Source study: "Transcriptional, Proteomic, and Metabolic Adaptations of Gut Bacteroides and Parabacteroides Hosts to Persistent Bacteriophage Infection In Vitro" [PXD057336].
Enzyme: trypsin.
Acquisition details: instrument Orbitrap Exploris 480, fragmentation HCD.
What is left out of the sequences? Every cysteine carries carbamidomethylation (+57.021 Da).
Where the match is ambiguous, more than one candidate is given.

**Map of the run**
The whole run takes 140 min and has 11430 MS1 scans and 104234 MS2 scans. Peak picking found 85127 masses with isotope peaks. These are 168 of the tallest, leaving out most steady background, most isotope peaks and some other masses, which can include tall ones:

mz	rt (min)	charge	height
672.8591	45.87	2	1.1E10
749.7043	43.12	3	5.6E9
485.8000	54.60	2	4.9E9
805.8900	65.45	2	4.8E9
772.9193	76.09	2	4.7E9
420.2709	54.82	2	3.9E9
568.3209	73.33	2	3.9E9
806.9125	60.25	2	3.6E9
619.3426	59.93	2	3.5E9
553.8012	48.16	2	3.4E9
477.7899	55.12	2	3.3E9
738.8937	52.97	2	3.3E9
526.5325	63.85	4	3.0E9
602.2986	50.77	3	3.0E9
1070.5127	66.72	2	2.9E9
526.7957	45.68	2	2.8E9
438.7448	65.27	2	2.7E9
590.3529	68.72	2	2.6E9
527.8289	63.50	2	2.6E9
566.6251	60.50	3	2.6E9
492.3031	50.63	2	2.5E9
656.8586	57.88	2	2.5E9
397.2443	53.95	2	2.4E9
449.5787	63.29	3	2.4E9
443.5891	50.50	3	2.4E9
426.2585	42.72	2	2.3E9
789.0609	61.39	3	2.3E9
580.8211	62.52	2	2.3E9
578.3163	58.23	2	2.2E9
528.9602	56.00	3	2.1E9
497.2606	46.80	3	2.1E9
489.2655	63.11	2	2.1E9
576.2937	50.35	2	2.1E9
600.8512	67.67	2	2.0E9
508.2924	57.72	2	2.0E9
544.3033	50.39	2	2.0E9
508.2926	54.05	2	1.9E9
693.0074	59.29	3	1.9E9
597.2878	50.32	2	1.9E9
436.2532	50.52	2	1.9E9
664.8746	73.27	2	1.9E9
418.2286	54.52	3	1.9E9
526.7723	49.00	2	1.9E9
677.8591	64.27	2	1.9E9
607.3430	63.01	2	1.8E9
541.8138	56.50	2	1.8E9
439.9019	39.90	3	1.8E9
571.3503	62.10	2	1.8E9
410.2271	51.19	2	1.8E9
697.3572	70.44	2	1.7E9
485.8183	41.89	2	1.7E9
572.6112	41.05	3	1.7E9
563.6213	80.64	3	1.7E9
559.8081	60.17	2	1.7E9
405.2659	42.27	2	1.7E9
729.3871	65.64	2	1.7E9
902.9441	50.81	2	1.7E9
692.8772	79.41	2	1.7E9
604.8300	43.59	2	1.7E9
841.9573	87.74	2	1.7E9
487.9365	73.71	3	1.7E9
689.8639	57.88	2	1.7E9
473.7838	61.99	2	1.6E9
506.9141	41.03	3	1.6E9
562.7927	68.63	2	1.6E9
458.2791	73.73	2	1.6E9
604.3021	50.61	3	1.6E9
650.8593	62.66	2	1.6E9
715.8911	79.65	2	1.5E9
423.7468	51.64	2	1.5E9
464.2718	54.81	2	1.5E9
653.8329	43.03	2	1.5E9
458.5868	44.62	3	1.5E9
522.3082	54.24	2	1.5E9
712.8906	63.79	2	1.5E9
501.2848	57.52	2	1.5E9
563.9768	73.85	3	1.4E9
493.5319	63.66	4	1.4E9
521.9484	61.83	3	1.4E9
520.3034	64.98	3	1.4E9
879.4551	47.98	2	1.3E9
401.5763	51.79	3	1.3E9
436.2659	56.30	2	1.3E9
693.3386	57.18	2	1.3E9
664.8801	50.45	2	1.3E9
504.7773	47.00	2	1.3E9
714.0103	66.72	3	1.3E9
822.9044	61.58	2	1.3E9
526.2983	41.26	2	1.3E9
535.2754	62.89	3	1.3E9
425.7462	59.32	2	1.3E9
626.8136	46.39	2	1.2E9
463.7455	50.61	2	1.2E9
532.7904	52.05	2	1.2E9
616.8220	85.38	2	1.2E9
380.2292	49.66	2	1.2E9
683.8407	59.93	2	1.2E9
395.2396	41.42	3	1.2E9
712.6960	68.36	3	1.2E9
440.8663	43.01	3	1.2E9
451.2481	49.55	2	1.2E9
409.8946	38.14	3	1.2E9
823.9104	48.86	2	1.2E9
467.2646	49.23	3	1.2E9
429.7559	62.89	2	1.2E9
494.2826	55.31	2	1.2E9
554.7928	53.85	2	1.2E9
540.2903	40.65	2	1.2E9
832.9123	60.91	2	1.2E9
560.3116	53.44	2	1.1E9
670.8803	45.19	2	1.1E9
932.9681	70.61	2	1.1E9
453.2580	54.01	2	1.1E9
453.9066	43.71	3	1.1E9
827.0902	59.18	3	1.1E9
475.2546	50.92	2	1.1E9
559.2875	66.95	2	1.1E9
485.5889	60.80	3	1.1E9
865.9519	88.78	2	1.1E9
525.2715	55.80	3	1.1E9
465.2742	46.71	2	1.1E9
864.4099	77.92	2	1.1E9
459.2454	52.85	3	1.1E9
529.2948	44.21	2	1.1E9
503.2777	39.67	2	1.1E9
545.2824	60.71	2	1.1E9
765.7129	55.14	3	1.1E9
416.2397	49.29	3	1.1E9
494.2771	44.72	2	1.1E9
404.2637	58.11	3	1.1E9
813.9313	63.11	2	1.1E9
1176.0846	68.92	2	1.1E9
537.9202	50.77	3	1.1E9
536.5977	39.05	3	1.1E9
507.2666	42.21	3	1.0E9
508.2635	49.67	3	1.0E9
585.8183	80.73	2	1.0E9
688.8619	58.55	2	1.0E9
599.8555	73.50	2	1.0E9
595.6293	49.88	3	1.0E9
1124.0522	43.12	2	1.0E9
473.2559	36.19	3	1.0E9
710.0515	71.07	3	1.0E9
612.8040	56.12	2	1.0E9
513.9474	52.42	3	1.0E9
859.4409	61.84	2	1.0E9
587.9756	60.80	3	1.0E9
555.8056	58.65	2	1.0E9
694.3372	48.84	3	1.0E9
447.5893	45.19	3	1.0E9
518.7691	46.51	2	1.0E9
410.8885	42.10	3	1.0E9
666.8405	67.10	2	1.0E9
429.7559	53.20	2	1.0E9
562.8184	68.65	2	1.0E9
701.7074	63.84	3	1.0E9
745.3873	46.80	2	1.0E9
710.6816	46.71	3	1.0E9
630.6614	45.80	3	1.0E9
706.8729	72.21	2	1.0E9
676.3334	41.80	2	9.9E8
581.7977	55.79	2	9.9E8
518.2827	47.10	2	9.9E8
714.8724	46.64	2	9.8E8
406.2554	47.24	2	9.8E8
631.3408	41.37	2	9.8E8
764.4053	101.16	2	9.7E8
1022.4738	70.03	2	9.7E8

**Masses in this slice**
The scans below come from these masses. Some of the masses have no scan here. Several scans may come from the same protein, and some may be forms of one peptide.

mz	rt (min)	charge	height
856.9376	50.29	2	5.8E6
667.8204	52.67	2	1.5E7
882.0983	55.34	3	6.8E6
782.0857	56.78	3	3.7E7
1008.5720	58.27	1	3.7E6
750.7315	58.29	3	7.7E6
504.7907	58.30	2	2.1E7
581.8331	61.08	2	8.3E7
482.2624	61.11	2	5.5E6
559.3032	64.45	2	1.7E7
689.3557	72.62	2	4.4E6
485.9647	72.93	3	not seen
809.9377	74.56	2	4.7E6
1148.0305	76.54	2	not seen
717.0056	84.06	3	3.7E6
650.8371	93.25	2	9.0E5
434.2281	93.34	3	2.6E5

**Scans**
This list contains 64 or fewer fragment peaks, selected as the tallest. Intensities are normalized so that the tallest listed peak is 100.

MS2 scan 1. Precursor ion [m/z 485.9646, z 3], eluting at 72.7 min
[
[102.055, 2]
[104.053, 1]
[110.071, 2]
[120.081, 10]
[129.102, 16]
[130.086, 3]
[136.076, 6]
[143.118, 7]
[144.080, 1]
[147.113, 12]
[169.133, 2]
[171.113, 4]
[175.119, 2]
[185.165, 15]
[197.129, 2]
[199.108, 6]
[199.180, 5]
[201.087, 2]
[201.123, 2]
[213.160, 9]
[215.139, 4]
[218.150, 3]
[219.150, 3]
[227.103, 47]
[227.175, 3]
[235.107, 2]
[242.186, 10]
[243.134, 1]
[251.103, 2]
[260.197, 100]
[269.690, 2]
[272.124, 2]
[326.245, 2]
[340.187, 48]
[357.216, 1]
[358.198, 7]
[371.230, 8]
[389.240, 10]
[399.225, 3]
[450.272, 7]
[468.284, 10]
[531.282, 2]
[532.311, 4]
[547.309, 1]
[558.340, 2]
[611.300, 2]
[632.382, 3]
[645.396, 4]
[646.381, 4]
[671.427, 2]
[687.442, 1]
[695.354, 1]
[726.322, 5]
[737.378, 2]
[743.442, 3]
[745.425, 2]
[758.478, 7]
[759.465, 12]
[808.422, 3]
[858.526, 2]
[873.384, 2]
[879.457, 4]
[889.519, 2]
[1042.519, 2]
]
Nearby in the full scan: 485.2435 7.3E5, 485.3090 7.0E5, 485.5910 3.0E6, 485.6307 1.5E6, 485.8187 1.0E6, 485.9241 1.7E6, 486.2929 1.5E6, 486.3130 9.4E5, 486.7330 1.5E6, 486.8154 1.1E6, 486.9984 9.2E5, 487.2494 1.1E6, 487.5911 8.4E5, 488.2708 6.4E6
What each peak is: none
Peptide call: none found

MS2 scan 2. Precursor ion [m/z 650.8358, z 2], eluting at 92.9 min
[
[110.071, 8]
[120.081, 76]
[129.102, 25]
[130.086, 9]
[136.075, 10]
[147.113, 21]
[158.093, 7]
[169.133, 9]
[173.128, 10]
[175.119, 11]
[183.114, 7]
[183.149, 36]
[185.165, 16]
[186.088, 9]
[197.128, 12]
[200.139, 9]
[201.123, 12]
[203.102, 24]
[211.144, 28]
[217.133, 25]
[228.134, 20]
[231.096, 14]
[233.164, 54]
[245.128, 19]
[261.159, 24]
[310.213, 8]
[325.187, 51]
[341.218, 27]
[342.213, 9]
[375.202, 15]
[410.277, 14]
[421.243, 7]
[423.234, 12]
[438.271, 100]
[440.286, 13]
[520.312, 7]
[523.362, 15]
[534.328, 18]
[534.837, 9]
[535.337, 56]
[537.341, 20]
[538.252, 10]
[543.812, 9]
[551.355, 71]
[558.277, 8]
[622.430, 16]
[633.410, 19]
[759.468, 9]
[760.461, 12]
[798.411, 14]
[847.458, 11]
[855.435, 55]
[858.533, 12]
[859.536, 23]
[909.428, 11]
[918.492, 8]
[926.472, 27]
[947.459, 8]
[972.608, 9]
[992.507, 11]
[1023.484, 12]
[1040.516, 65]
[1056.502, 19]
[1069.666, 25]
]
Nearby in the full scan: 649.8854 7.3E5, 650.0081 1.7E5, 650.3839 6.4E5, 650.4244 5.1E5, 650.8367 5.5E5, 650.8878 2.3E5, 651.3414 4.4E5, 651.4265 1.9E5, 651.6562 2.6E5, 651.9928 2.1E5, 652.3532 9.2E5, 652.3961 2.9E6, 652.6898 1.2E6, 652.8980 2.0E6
What each peak is: 175.12 y1; 423.23 y3; 798.41 y6; 855.44 y7; 926.47 y8; 1040.52 y9; 261.16 b2; 375.20 b3; 158.09 y1-17; 1023.48 y9-17; 233.16 a2; 120.08 F immonium
Peptide call: FLNAGFIDTFR
ID confidence: secure
Source protein: Exodeoxyribonuclease III (xth, A0A3E4KTJ1, Bacteroides intestinalis)

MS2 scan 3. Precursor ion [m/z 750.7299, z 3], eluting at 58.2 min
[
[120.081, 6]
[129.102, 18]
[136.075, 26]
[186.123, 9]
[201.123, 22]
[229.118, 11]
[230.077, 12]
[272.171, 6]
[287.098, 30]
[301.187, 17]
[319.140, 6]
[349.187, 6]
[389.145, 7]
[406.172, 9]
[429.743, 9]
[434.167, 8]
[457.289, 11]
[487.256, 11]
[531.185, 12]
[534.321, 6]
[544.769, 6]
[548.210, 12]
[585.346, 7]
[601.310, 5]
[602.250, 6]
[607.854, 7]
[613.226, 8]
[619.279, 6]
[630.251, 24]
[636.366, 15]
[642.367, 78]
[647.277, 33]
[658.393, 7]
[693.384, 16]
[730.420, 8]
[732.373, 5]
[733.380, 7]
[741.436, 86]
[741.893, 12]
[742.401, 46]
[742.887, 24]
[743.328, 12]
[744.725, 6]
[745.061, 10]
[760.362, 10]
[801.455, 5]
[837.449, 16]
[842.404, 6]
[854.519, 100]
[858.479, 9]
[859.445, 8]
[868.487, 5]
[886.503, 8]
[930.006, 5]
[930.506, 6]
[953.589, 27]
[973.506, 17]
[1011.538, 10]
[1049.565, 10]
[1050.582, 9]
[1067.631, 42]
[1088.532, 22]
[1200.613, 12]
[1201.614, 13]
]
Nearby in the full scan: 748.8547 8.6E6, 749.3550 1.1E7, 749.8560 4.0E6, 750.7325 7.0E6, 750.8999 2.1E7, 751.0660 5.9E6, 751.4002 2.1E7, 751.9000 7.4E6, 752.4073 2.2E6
What each peak is: 854.52 y7; 930.01 y15(2+); 1011.54 y16(2+); 229.12 b2; 201.12 a2; 744.73 p-18(3+); 745.06 p-17(3+); 136.08 Y immonium; 930.51 y15(2+) isotope
Peptide call: IDYCM[Oxidation]VTELVRPLLREAR
ID confidence: uncertain
Alternatives: EVYGKPLVYLDNGATTQKPR via the M+1 peak (outside chance)
Another sequence also explains some of the peaks.
Source protein: Exodeoxyribonuclease III (xth, A0A3E4KTJ1, Bacteroides intestinalis), if the peptide is right
Looks chimeric with: DNGFNVIVGQRPGK, charge 2, m/z 750.90; its peaks: 230.08 b2; 287.10 b3; 301.19 y3; 434.17 b4; 457.29 y4; 548.21 b5; 585.35 y5; 642.37 y6; 647.28 b6; 741.44 y7; 760.36 b7; 953.59 y9; 1067.63 y10; 1200.61 b11

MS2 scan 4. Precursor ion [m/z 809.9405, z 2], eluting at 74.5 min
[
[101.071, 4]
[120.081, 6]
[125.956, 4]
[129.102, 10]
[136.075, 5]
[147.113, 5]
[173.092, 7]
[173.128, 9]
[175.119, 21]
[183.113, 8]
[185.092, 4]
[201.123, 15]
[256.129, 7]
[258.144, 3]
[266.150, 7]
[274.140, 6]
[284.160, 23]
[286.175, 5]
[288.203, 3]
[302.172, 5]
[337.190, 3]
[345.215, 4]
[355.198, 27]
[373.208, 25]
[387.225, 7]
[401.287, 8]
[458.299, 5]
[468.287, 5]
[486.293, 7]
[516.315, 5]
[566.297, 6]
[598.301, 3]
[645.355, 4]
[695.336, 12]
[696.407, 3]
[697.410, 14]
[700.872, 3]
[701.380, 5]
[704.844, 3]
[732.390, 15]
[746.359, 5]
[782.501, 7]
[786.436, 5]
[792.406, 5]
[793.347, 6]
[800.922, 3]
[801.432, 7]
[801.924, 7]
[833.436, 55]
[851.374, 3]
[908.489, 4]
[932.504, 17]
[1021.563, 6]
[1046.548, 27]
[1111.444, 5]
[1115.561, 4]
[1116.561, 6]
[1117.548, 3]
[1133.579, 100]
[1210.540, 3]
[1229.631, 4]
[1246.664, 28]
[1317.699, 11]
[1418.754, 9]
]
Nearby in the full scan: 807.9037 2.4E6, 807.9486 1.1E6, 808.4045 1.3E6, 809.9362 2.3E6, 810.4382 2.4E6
What each peak is: 175.12 y1; 288.20 y2; 401.29 y3; 516.32 y4; 645.36 y5; 732.39 y6; 833.44 y7; 932.50 y8; 1046.55 y9; 1133.58 y10; 1246.66 y11; 1317.70 y12; 1418.75 y13; 201.12 b2; 302.17 b3; 373.21 b4; 486.29 b5; 786.44 b8; 1115.56 y10-18; 1116.56 y10-17; 1229.63 y11-17; 700.87 y13-18(2+); 183.11 b2-18; 284.16 b3-18; 355.20 b4-18; 468.29 b5-18; 173.13 a2; 345.22 a4; 458.30 a5; 173.09 int(TA); 256.13 int(TTA-18); 274.14 int(TTA); 286.18 int(TAI); 387.23 int(TTAI); 701.38 y13-18(2+) isotope
Peptide call: VTTAISNVTSEDLLR
ID confidence: probable
Source protein: TonB-dependent receptor (DWZ95_01205, A0A415NG43, Bacteroides intestinalis)

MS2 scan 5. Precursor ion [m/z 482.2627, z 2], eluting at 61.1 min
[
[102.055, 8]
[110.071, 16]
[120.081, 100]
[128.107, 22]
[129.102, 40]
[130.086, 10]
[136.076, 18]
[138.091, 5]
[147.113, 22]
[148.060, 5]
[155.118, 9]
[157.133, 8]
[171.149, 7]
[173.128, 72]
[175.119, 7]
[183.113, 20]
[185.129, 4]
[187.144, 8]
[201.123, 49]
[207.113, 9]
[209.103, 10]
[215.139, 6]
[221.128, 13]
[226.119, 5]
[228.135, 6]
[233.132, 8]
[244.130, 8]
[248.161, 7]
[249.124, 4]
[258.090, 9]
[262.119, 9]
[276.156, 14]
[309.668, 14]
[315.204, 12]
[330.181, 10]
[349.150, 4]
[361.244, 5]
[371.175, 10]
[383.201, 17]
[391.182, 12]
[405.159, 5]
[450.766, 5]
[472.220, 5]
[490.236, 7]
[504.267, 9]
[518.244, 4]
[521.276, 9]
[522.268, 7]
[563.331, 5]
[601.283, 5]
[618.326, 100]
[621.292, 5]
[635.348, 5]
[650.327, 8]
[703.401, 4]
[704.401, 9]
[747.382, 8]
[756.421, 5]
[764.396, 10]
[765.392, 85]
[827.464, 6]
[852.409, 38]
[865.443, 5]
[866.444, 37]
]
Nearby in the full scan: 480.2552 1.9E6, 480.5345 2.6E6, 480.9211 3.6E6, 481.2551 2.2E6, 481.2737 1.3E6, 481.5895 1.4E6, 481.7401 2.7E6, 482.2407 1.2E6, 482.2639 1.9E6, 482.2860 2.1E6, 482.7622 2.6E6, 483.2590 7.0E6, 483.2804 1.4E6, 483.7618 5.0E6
What each peak is: none
Peptide call: none found

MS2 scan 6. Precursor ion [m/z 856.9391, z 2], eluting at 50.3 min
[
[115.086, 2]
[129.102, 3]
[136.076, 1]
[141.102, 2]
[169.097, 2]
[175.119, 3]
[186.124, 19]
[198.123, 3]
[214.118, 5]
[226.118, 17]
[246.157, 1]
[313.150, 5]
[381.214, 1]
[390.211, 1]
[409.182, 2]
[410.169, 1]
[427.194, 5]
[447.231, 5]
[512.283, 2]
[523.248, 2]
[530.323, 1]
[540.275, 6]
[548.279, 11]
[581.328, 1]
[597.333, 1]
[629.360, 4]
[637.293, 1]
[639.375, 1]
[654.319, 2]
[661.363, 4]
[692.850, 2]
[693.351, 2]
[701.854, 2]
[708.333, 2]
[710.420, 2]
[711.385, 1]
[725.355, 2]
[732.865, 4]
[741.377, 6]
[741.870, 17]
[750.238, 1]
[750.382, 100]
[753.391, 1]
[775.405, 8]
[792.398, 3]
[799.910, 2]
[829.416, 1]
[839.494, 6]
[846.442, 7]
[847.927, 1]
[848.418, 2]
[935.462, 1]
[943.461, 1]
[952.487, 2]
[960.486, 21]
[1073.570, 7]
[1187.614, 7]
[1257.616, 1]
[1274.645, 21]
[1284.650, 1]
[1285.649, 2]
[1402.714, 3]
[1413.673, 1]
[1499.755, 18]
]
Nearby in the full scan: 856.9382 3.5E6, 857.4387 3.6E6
What each peak is: 175.12 y1; 246.16 y2; 390.21 y4; 447.23 y5; 548.28 y6; 661.36 y7; 775.41 y8; 846.44 y9; 960.49 y10; 1073.57 y11; 1187.61 y12; 1274.65 y13; 1402.71 y14; 701.85 y14(2+); 1499.76 y15; 750.38 y15(2+); 799.91 y16(2+); 214.12 b2; 753.39 b7; 829.42 y9-17; 943.46 y10-17; 1257.62 y13-17; 692.85 y14-18(2+); 741.38 y15-18(2+); 741.87 y15-17(2+); 186.12 a2; 847.93 p-18(2+); 848.42 p-17(2+); 198.12 int(PQ-28); 226.12 int(PQ); 313.15 int(PQS); 427.19 int(PQSN); 540.28 int(PQSNI); 654.32 int(PQSNIN); 693.35 y14-18(2+) isotope
Peptide call: NVPQSNINANITGGSAR
ID confidence: secure
Source protein: TonB-dependent receptor (DWZ95_01205, A0A415NG43, Bacteroides intestinalis)

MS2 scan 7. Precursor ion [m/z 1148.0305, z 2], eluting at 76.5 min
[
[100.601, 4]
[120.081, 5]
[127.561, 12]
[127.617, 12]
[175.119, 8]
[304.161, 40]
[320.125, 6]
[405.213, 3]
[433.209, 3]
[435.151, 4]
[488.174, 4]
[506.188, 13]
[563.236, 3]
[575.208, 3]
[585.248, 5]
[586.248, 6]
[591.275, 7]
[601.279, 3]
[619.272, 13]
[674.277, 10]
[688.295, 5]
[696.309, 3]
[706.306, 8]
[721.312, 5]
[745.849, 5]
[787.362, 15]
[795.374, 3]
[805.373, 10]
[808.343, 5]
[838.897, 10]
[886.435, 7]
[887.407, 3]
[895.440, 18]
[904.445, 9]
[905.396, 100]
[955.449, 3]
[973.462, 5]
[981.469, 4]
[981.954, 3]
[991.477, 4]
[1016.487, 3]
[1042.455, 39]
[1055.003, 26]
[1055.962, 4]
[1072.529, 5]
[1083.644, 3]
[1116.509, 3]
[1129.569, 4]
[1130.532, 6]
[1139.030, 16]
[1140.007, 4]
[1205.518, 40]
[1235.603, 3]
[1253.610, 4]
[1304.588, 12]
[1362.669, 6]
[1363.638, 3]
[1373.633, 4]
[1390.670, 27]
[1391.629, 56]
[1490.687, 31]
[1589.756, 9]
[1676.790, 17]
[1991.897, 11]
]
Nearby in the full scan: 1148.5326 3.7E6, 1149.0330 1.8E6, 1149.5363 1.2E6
What each peak is: 175.12 y1; 304.16 y2; 721.31 y7; 808.34 y8; 905.40 y9; 1042.46 y10; 1205.52 y11; 1304.59 y12; 1391.63 y13; 696.31 y13(2+); 1490.69 y14; 745.85 y14(2+); 1589.76 y15; 795.37 y15(2+); 1676.79 y16; 838.90 y16(2+); 895.44 y17(2+); 981.47 y19(2+); 1055.00 y20(2+); 506.19 b5; 619.27 b6; 706.31 b7; 805.37 b8; 904.45 b9; 991.48 b10; 1253.61 b12; 1390.67 b13; 1991.90 b20; 488.17 b5-18; 688.30 b7-18; 787.36 b8-18; 886.44 b9-18; 973.46 b10-18; 1072.53 b11-18; 1235.60 b12-18; 591.28 a6; 1362.67 a13; 1139.03 p-18(2+); 320.13 int(DFG); 433.21 int(FGDI); 435.15 int(DFGD); 120.08 F immonium
Peptide call: ADFGDISVVSVYHPSGTSGDER
ID confidence: favoured
Alternatives: ADFGDLSVVSVYHPSGTSGDER (outside chance)
The I/L forms fit the peaks equally well.
Source protein: Exodeoxyribonuclease III (xth, A0A3E4KTJ1, Bacteroides intestinalis)

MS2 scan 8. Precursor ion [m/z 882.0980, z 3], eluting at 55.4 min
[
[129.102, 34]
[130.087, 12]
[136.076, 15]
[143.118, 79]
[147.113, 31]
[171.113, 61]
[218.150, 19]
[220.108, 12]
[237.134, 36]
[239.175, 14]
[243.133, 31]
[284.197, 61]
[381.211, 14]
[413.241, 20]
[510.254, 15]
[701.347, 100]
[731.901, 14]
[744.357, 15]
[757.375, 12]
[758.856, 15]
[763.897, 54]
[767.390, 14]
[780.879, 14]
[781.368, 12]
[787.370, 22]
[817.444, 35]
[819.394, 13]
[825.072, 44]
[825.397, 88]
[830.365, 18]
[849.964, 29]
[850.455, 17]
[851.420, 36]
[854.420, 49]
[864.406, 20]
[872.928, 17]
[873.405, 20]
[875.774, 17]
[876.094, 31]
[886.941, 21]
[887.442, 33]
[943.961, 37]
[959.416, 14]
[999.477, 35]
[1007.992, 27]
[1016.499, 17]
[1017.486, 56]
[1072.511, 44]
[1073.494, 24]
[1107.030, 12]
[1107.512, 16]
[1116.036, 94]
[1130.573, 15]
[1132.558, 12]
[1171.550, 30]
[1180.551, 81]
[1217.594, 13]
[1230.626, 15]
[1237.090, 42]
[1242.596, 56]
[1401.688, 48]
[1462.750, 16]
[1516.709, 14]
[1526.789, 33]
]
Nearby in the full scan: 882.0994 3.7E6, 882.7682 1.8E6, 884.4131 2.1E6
What each peak is: 147.11 y1; 218.15 y2; 381.21 y3; 510.25 y4; 767.39 y6; 854.42 y7; 1017.49 y8; 1130.57 y9; 1217.59 y10; 1401.69 y12; 701.35 y12(2+); 1516.71 y13; 758.86 y13(2+); 851.42 y15(2+); 886.94 y16(2+); 943.96 y17(2+); 1007.99 y18(2+); 1072.51 y19(2+); 1116.04 y20(2+); 1180.55 y21(2+); 787.37 y21(3+); 1237.09 y22(2+); 171.11 b2; 284.20 b3; 413.24 b4; 757.38 b7; 999.48 b10; 1242.60 b12; 129.10 y1-18; 130.09 y1-17; 1107.03 y20-18(2+); 1107.51 y20-17(2+); 1171.55 y21-18(2+); 143.12 a2; 875.77 p-18(3+); 876.09 p-17(3+); 243.13 int(LE); 136.08 Y immonium; 887.44 y16(2+) isotope
Peptide call: GLLESEQNAGKDPSSLYSKEEYAK via the M+1 peak
ID confidence: secure
Source protein: TonB-dependent receptor (DWZ95_01205, A0A415NG43, Bacteroides intestinalis)

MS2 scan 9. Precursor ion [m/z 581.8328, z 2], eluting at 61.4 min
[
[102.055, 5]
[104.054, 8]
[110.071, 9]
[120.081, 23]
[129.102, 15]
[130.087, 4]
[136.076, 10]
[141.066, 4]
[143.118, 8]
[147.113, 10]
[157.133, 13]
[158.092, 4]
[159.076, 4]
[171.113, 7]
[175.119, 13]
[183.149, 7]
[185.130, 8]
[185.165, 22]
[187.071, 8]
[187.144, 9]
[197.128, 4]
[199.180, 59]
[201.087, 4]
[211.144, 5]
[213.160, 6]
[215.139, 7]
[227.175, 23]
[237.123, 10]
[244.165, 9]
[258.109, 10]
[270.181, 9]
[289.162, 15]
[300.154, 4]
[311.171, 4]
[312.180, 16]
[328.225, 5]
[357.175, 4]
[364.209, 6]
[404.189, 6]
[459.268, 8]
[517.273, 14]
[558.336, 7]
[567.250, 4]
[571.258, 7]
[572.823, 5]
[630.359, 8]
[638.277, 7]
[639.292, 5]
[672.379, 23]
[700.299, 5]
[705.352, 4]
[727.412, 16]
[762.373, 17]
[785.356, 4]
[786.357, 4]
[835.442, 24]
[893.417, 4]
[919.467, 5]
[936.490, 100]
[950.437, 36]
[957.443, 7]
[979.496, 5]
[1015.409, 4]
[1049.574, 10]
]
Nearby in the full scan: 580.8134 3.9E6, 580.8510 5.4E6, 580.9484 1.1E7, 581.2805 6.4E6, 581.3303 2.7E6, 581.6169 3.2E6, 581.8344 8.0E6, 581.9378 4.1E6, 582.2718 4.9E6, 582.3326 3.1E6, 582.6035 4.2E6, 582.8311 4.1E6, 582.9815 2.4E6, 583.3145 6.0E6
What each peak is: 175.12 y1; 459.27 y4; 558.34 y5; 672.38 y6; 835.44 y7; 936.49 y8; 1049.57 y9; 227.18 b2; 328.23 b3; 158.09 y1-17; 919.47 y8-17; 199.18 a2; 572.82 p-18(2+); 143.12 int(GL-28); 171.11 int(GL); 187.14 int(IT-28); 197.13 int(IT-18); 215.14 int(IT); 136.08 Y immonium
Peptide call: IITYNVNGLR
ID confidence: secure
Source protein: Exodeoxyribonuclease III (xth, A0A3E4KTJ1, Bacteroides intestinalis)
Looks chimeric with: ASGHVDAFNDPLIDNR, charge 3, m/z 580.95; its peaks: 159.08 b2; 289.16 y2; 404.19 y3; 517.27 y4; 567.25 b6; 630.36 y5; 727.41 y6; 785.36 b8

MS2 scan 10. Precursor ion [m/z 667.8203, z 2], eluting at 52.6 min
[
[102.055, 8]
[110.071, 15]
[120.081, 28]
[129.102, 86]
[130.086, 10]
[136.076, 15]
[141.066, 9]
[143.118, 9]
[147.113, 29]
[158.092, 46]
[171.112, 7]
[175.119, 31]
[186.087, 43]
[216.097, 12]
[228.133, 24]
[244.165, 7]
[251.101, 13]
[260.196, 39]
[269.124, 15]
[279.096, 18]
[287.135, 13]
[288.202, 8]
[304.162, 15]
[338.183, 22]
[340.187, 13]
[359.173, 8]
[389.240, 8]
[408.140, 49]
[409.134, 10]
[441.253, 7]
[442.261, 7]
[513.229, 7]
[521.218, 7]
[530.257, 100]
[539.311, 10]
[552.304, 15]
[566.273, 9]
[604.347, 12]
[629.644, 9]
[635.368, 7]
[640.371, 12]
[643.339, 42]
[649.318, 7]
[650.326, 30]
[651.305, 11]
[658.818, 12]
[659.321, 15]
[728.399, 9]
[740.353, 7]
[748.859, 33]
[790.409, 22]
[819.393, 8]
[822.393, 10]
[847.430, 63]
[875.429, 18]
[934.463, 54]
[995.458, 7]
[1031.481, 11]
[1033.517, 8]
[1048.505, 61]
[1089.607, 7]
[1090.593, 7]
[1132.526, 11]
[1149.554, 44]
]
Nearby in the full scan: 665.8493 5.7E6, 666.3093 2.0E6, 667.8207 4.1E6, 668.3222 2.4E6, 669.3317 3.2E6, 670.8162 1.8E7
What each peak is: 175.12 y1; 304.16 y2; 530.26 y4; 643.34 y5; 790.41 y6; 847.43 y7; 934.46 y8; 1048.51 y9; 1149.55 y10; 186.09 b2; 287.14 b3; 1031.48 b10; 513.23 y4-17; 1132.53 y10-17; 566.27 y10-18(2+); 269.12 b3-18; 158.09 a2; 658.82 p-18(2+); 216.10 int(TN); 340.19 int(LPE); 102.06 E immonium; 120.08 F immonium; 659.32 p-18(2+) isotope
Peptide call: NATNSGFLPEER
ID confidence: secure
Source protein: Exodeoxyribonuclease III (xth, A0A3E4KTJ1, Bacteroides intestinalis)

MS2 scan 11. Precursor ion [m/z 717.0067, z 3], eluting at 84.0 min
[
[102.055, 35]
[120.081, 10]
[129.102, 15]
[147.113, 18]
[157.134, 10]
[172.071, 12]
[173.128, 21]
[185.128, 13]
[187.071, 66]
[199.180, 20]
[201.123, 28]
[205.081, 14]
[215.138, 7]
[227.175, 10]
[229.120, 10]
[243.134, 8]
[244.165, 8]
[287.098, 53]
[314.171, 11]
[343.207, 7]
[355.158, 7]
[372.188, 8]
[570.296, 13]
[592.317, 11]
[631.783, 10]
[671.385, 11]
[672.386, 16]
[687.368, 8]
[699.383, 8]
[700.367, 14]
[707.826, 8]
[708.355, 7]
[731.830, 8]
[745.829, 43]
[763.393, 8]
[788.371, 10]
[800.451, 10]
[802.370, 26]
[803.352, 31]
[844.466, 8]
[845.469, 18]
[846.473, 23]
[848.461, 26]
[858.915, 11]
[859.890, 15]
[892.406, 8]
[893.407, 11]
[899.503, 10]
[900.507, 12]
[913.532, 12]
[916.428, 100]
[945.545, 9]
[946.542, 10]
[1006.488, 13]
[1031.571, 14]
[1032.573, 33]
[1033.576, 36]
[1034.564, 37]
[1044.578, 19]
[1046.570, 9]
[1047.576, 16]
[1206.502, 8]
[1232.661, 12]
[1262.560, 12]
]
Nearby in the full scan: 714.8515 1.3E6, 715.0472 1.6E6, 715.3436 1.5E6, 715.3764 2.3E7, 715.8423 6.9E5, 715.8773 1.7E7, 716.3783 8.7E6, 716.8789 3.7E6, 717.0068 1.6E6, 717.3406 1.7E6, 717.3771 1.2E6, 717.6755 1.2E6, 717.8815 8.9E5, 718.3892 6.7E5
What each peak is: 205.08 y2; 227.18 b2; 1262.56 b11; 631.78 b11(2+); 745.83 b13(2+); 802.37 b14(2+); 858.92 b15(2+); 916.43 b16(2+); 187.07 y2-18; 199.18 a2; 570.30 int(PMLLD); 102.06 E immonium
Peptide call: ILNDAVHSDHCPMLLDIEG
ID confidence: probable
Source protein: Exodeoxyribonuclease III (xth, A0A3E4KTJ1, Bacteroides intestinalis)

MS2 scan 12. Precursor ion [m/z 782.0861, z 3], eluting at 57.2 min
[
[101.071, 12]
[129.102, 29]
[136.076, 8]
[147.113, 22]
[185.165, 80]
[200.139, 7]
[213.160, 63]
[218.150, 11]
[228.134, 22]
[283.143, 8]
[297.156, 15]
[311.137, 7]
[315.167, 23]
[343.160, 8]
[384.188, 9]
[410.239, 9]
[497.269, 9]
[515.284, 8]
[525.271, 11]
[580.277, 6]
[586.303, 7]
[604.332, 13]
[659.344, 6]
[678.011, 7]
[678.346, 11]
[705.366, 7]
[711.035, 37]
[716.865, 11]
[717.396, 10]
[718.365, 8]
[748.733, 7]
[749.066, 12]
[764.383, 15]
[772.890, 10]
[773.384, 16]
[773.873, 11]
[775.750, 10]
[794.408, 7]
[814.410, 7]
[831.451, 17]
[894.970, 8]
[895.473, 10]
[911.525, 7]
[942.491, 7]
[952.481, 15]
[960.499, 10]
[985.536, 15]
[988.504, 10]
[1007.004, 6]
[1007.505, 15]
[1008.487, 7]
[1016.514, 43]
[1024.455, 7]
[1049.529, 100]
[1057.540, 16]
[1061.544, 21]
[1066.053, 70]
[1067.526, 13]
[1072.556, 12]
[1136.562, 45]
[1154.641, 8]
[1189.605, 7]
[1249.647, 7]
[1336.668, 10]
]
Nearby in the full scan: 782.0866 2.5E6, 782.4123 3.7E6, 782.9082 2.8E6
What each peak is: 147.11 y1; 218.15 y2; 604.33 y6; 831.45 y8; 960.50 y9; 1061.54 y10; 1189.61 y11; 659.34 y12(2+); 716.87 y13(2+); 894.97 y16(2+); 952.48 y17(2+); 1016.51 y19(2+); 678.01 y19(3+); 1066.05 y20(2+); 711.04 y20(3+); 748.73 y21(3+); 213.16 b2; 911.53 b9; 1154.64 b11; 942.49 b18(2+); 1007.00 b19(2+); 129.10 y1-18; 200.14 y2-18; 586.30 y11-18(2+); 1007.51 y19-18(2+); 1057.54 y20-17(2+); 185.17 a2; 775.75 p-18(3+); 343.16 int(VGAD); 101.07 Q immonium; 678.35 y19(3+) isotope; 749.07 y21(3+) isotope; 895.47 y16(2+) isotope
Peptide call: VIVGADKIDDKQTENLSGEIAK via the M+1 peak
ID confidence: probable
Looks chimeric with: LNSLSPSATLAM[Oxidation]SQK, charge 2, m/z 782.40; its peaks: 228.13 b2; 315.17 b3; 515.28 b5; 580.28 y5; 794.41 y7; 1049.53 y10; 1136.56 y11; 1249.65 y12; 1336.67 y13

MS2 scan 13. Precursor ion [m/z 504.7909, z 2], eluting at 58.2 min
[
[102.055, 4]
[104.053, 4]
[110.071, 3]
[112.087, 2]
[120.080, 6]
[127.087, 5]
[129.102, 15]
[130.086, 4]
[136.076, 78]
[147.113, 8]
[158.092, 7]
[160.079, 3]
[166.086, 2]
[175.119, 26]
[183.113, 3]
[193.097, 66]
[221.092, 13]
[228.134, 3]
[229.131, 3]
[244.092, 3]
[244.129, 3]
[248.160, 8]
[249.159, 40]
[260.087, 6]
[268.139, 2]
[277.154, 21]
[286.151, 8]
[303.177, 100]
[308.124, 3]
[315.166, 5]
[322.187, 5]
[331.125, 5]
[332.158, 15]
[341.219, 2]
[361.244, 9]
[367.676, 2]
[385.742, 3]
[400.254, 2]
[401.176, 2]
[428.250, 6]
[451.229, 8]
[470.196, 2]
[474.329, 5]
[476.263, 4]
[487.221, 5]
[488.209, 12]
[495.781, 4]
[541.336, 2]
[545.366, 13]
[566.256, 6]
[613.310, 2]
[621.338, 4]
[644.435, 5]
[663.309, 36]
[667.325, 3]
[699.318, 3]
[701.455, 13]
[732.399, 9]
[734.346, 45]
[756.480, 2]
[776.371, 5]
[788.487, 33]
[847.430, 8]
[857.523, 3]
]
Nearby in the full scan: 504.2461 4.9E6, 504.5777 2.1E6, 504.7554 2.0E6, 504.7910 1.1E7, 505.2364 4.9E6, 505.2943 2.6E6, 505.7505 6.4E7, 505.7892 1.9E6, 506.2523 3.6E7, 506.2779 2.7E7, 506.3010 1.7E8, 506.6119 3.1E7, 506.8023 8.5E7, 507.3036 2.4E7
What each peak is: 147.11 y1; 248.16 y2; 361.24 y3; 474.33 y4; 545.37 y5; 644.44 y6; 701.46 y7; 788.49 y8; 221.09 b2; 308.12 b3; 129.10 y1-18; 130.09 y1-17; 385.74 y8-18(2+); 193.10 a2; 495.78 p-18(2+); 228.13 int(GVA); 244.13 int(SGV); 315.17 int(SGVA); 341.22 int(GVAI); 136.08 Y immonium
Peptide call: GYSGVAILTK
ID confidence: secure
Source protein: Exodeoxyribonuclease III (xth, A0A3E4KTJ1, Bacteroides intestinalis)
Looks chimeric with: YLAPDEFR, charge 2, m/z 505.75; its peaks: 175.12 y1; 277.15 b2; 322.19 y2; 451.23 y3; 566.26 y4; 663.31 y5; 734.35 y6; 847.43 y7

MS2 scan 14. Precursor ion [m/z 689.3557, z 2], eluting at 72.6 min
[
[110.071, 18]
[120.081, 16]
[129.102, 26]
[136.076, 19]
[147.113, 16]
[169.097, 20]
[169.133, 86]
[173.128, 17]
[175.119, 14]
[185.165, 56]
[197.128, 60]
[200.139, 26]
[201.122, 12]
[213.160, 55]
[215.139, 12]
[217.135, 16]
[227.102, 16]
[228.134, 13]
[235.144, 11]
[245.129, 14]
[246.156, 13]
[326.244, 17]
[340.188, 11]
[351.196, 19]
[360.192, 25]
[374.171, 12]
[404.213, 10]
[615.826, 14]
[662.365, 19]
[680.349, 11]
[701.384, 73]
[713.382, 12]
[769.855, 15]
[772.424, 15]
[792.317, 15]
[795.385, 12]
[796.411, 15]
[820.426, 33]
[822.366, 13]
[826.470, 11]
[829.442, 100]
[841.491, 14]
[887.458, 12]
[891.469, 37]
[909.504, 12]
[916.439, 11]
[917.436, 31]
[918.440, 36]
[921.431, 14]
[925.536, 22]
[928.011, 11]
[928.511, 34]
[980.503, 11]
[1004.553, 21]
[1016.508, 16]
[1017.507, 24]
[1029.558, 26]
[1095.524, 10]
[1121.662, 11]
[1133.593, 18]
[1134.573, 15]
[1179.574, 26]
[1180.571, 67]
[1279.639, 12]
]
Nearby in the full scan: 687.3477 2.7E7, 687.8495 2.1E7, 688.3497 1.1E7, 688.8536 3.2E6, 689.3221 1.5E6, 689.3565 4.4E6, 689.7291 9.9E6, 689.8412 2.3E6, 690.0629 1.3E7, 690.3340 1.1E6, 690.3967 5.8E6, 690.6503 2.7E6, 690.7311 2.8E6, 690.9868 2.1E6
What each peak is: 175.12 y1; 662.37 y5; 820.43 y7; 891.47 y8; 1004.55 y9; 1133.59 y10; 615.83 y11(2+); 245.13 b2; 374.17 b3; 217.14 a2; 680.35 p-18(2+); 120.08 F immonium; 136.08 Y immonium
Peptide call: FPELASAPQYVR
ID confidence: probable
Source protein: TonB-dependent receptor (DWZ95_01205, A0A415NG43, Bacteroides intestinalis)
Looks chimeric with: VLLVDKEGAITVGAPTVEGAK, charge 3, m/z 689.73; its peaks: 147.11 y1; 213.16 b2; 326.24 b3; 404.21 y4; 701.38 y7; 772.42 y8; 829.44 y9; 925.54 b9; 928.51 y10; 1029.56 y11

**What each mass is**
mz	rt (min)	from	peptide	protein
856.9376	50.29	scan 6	NVPQSNINANITGGSAR	TonB-dependent receptor (A0A415NG43)
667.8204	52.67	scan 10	NATNSGFLPEER	xth
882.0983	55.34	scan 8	GLLESEQNAGKDPSSLYSKEEYAK via the M+1 peak	TonB-dependent receptor (A0A415NG43)
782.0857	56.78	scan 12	VIVGADKIDDKQTENLSGEIAK via the M+1 peak	-
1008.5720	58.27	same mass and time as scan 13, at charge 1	GYSGVAILTK	xth
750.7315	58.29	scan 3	IDYCM[Oxidation]VTELVRPLLREAR (only a guess)	xth, if the peptide is right
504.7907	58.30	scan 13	GYSGVAILTK	xth
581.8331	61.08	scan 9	IITYNVNGLR	xth
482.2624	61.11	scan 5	unknown	-
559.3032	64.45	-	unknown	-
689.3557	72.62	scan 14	FPELASAPQYVR	TonB-dependent receptor (A0A415NG43)
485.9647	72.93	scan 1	unknown	-
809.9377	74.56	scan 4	VTTAISNVTSEDLLR	TonB-dependent receptor (A0A415NG43)
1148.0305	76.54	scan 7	ADFGDISVVSVYHPSGTSGDER (I or L uncertain)	xth
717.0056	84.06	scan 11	ILNDAVHSDHCPMLLDIEG	xth
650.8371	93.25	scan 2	FLNAGFIDTFR	xth
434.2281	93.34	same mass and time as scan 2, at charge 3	FLNAGFIDTFR	xth

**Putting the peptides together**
- Scans 2, 7, 9, 10, 11 and 13: 6 peptides of Exodeoxyribonuclease III (xth, A0A3E4KTJ1, Bacteroides intestinalis). These scans cover residues 3-12, 64-73, 97-118, 164-175, 181-191 and 236-254 of its 254 residues. Scan 3 may belong here too.
- Scans 4, 6, 8 and 14: 4 peptides of TonB-dependent receptor (DWZ95_01205, A0A415NG43, Bacteroides intestinalis). These scans cover residues 136-150, 279-314 and 336-352 of its 1063 residues.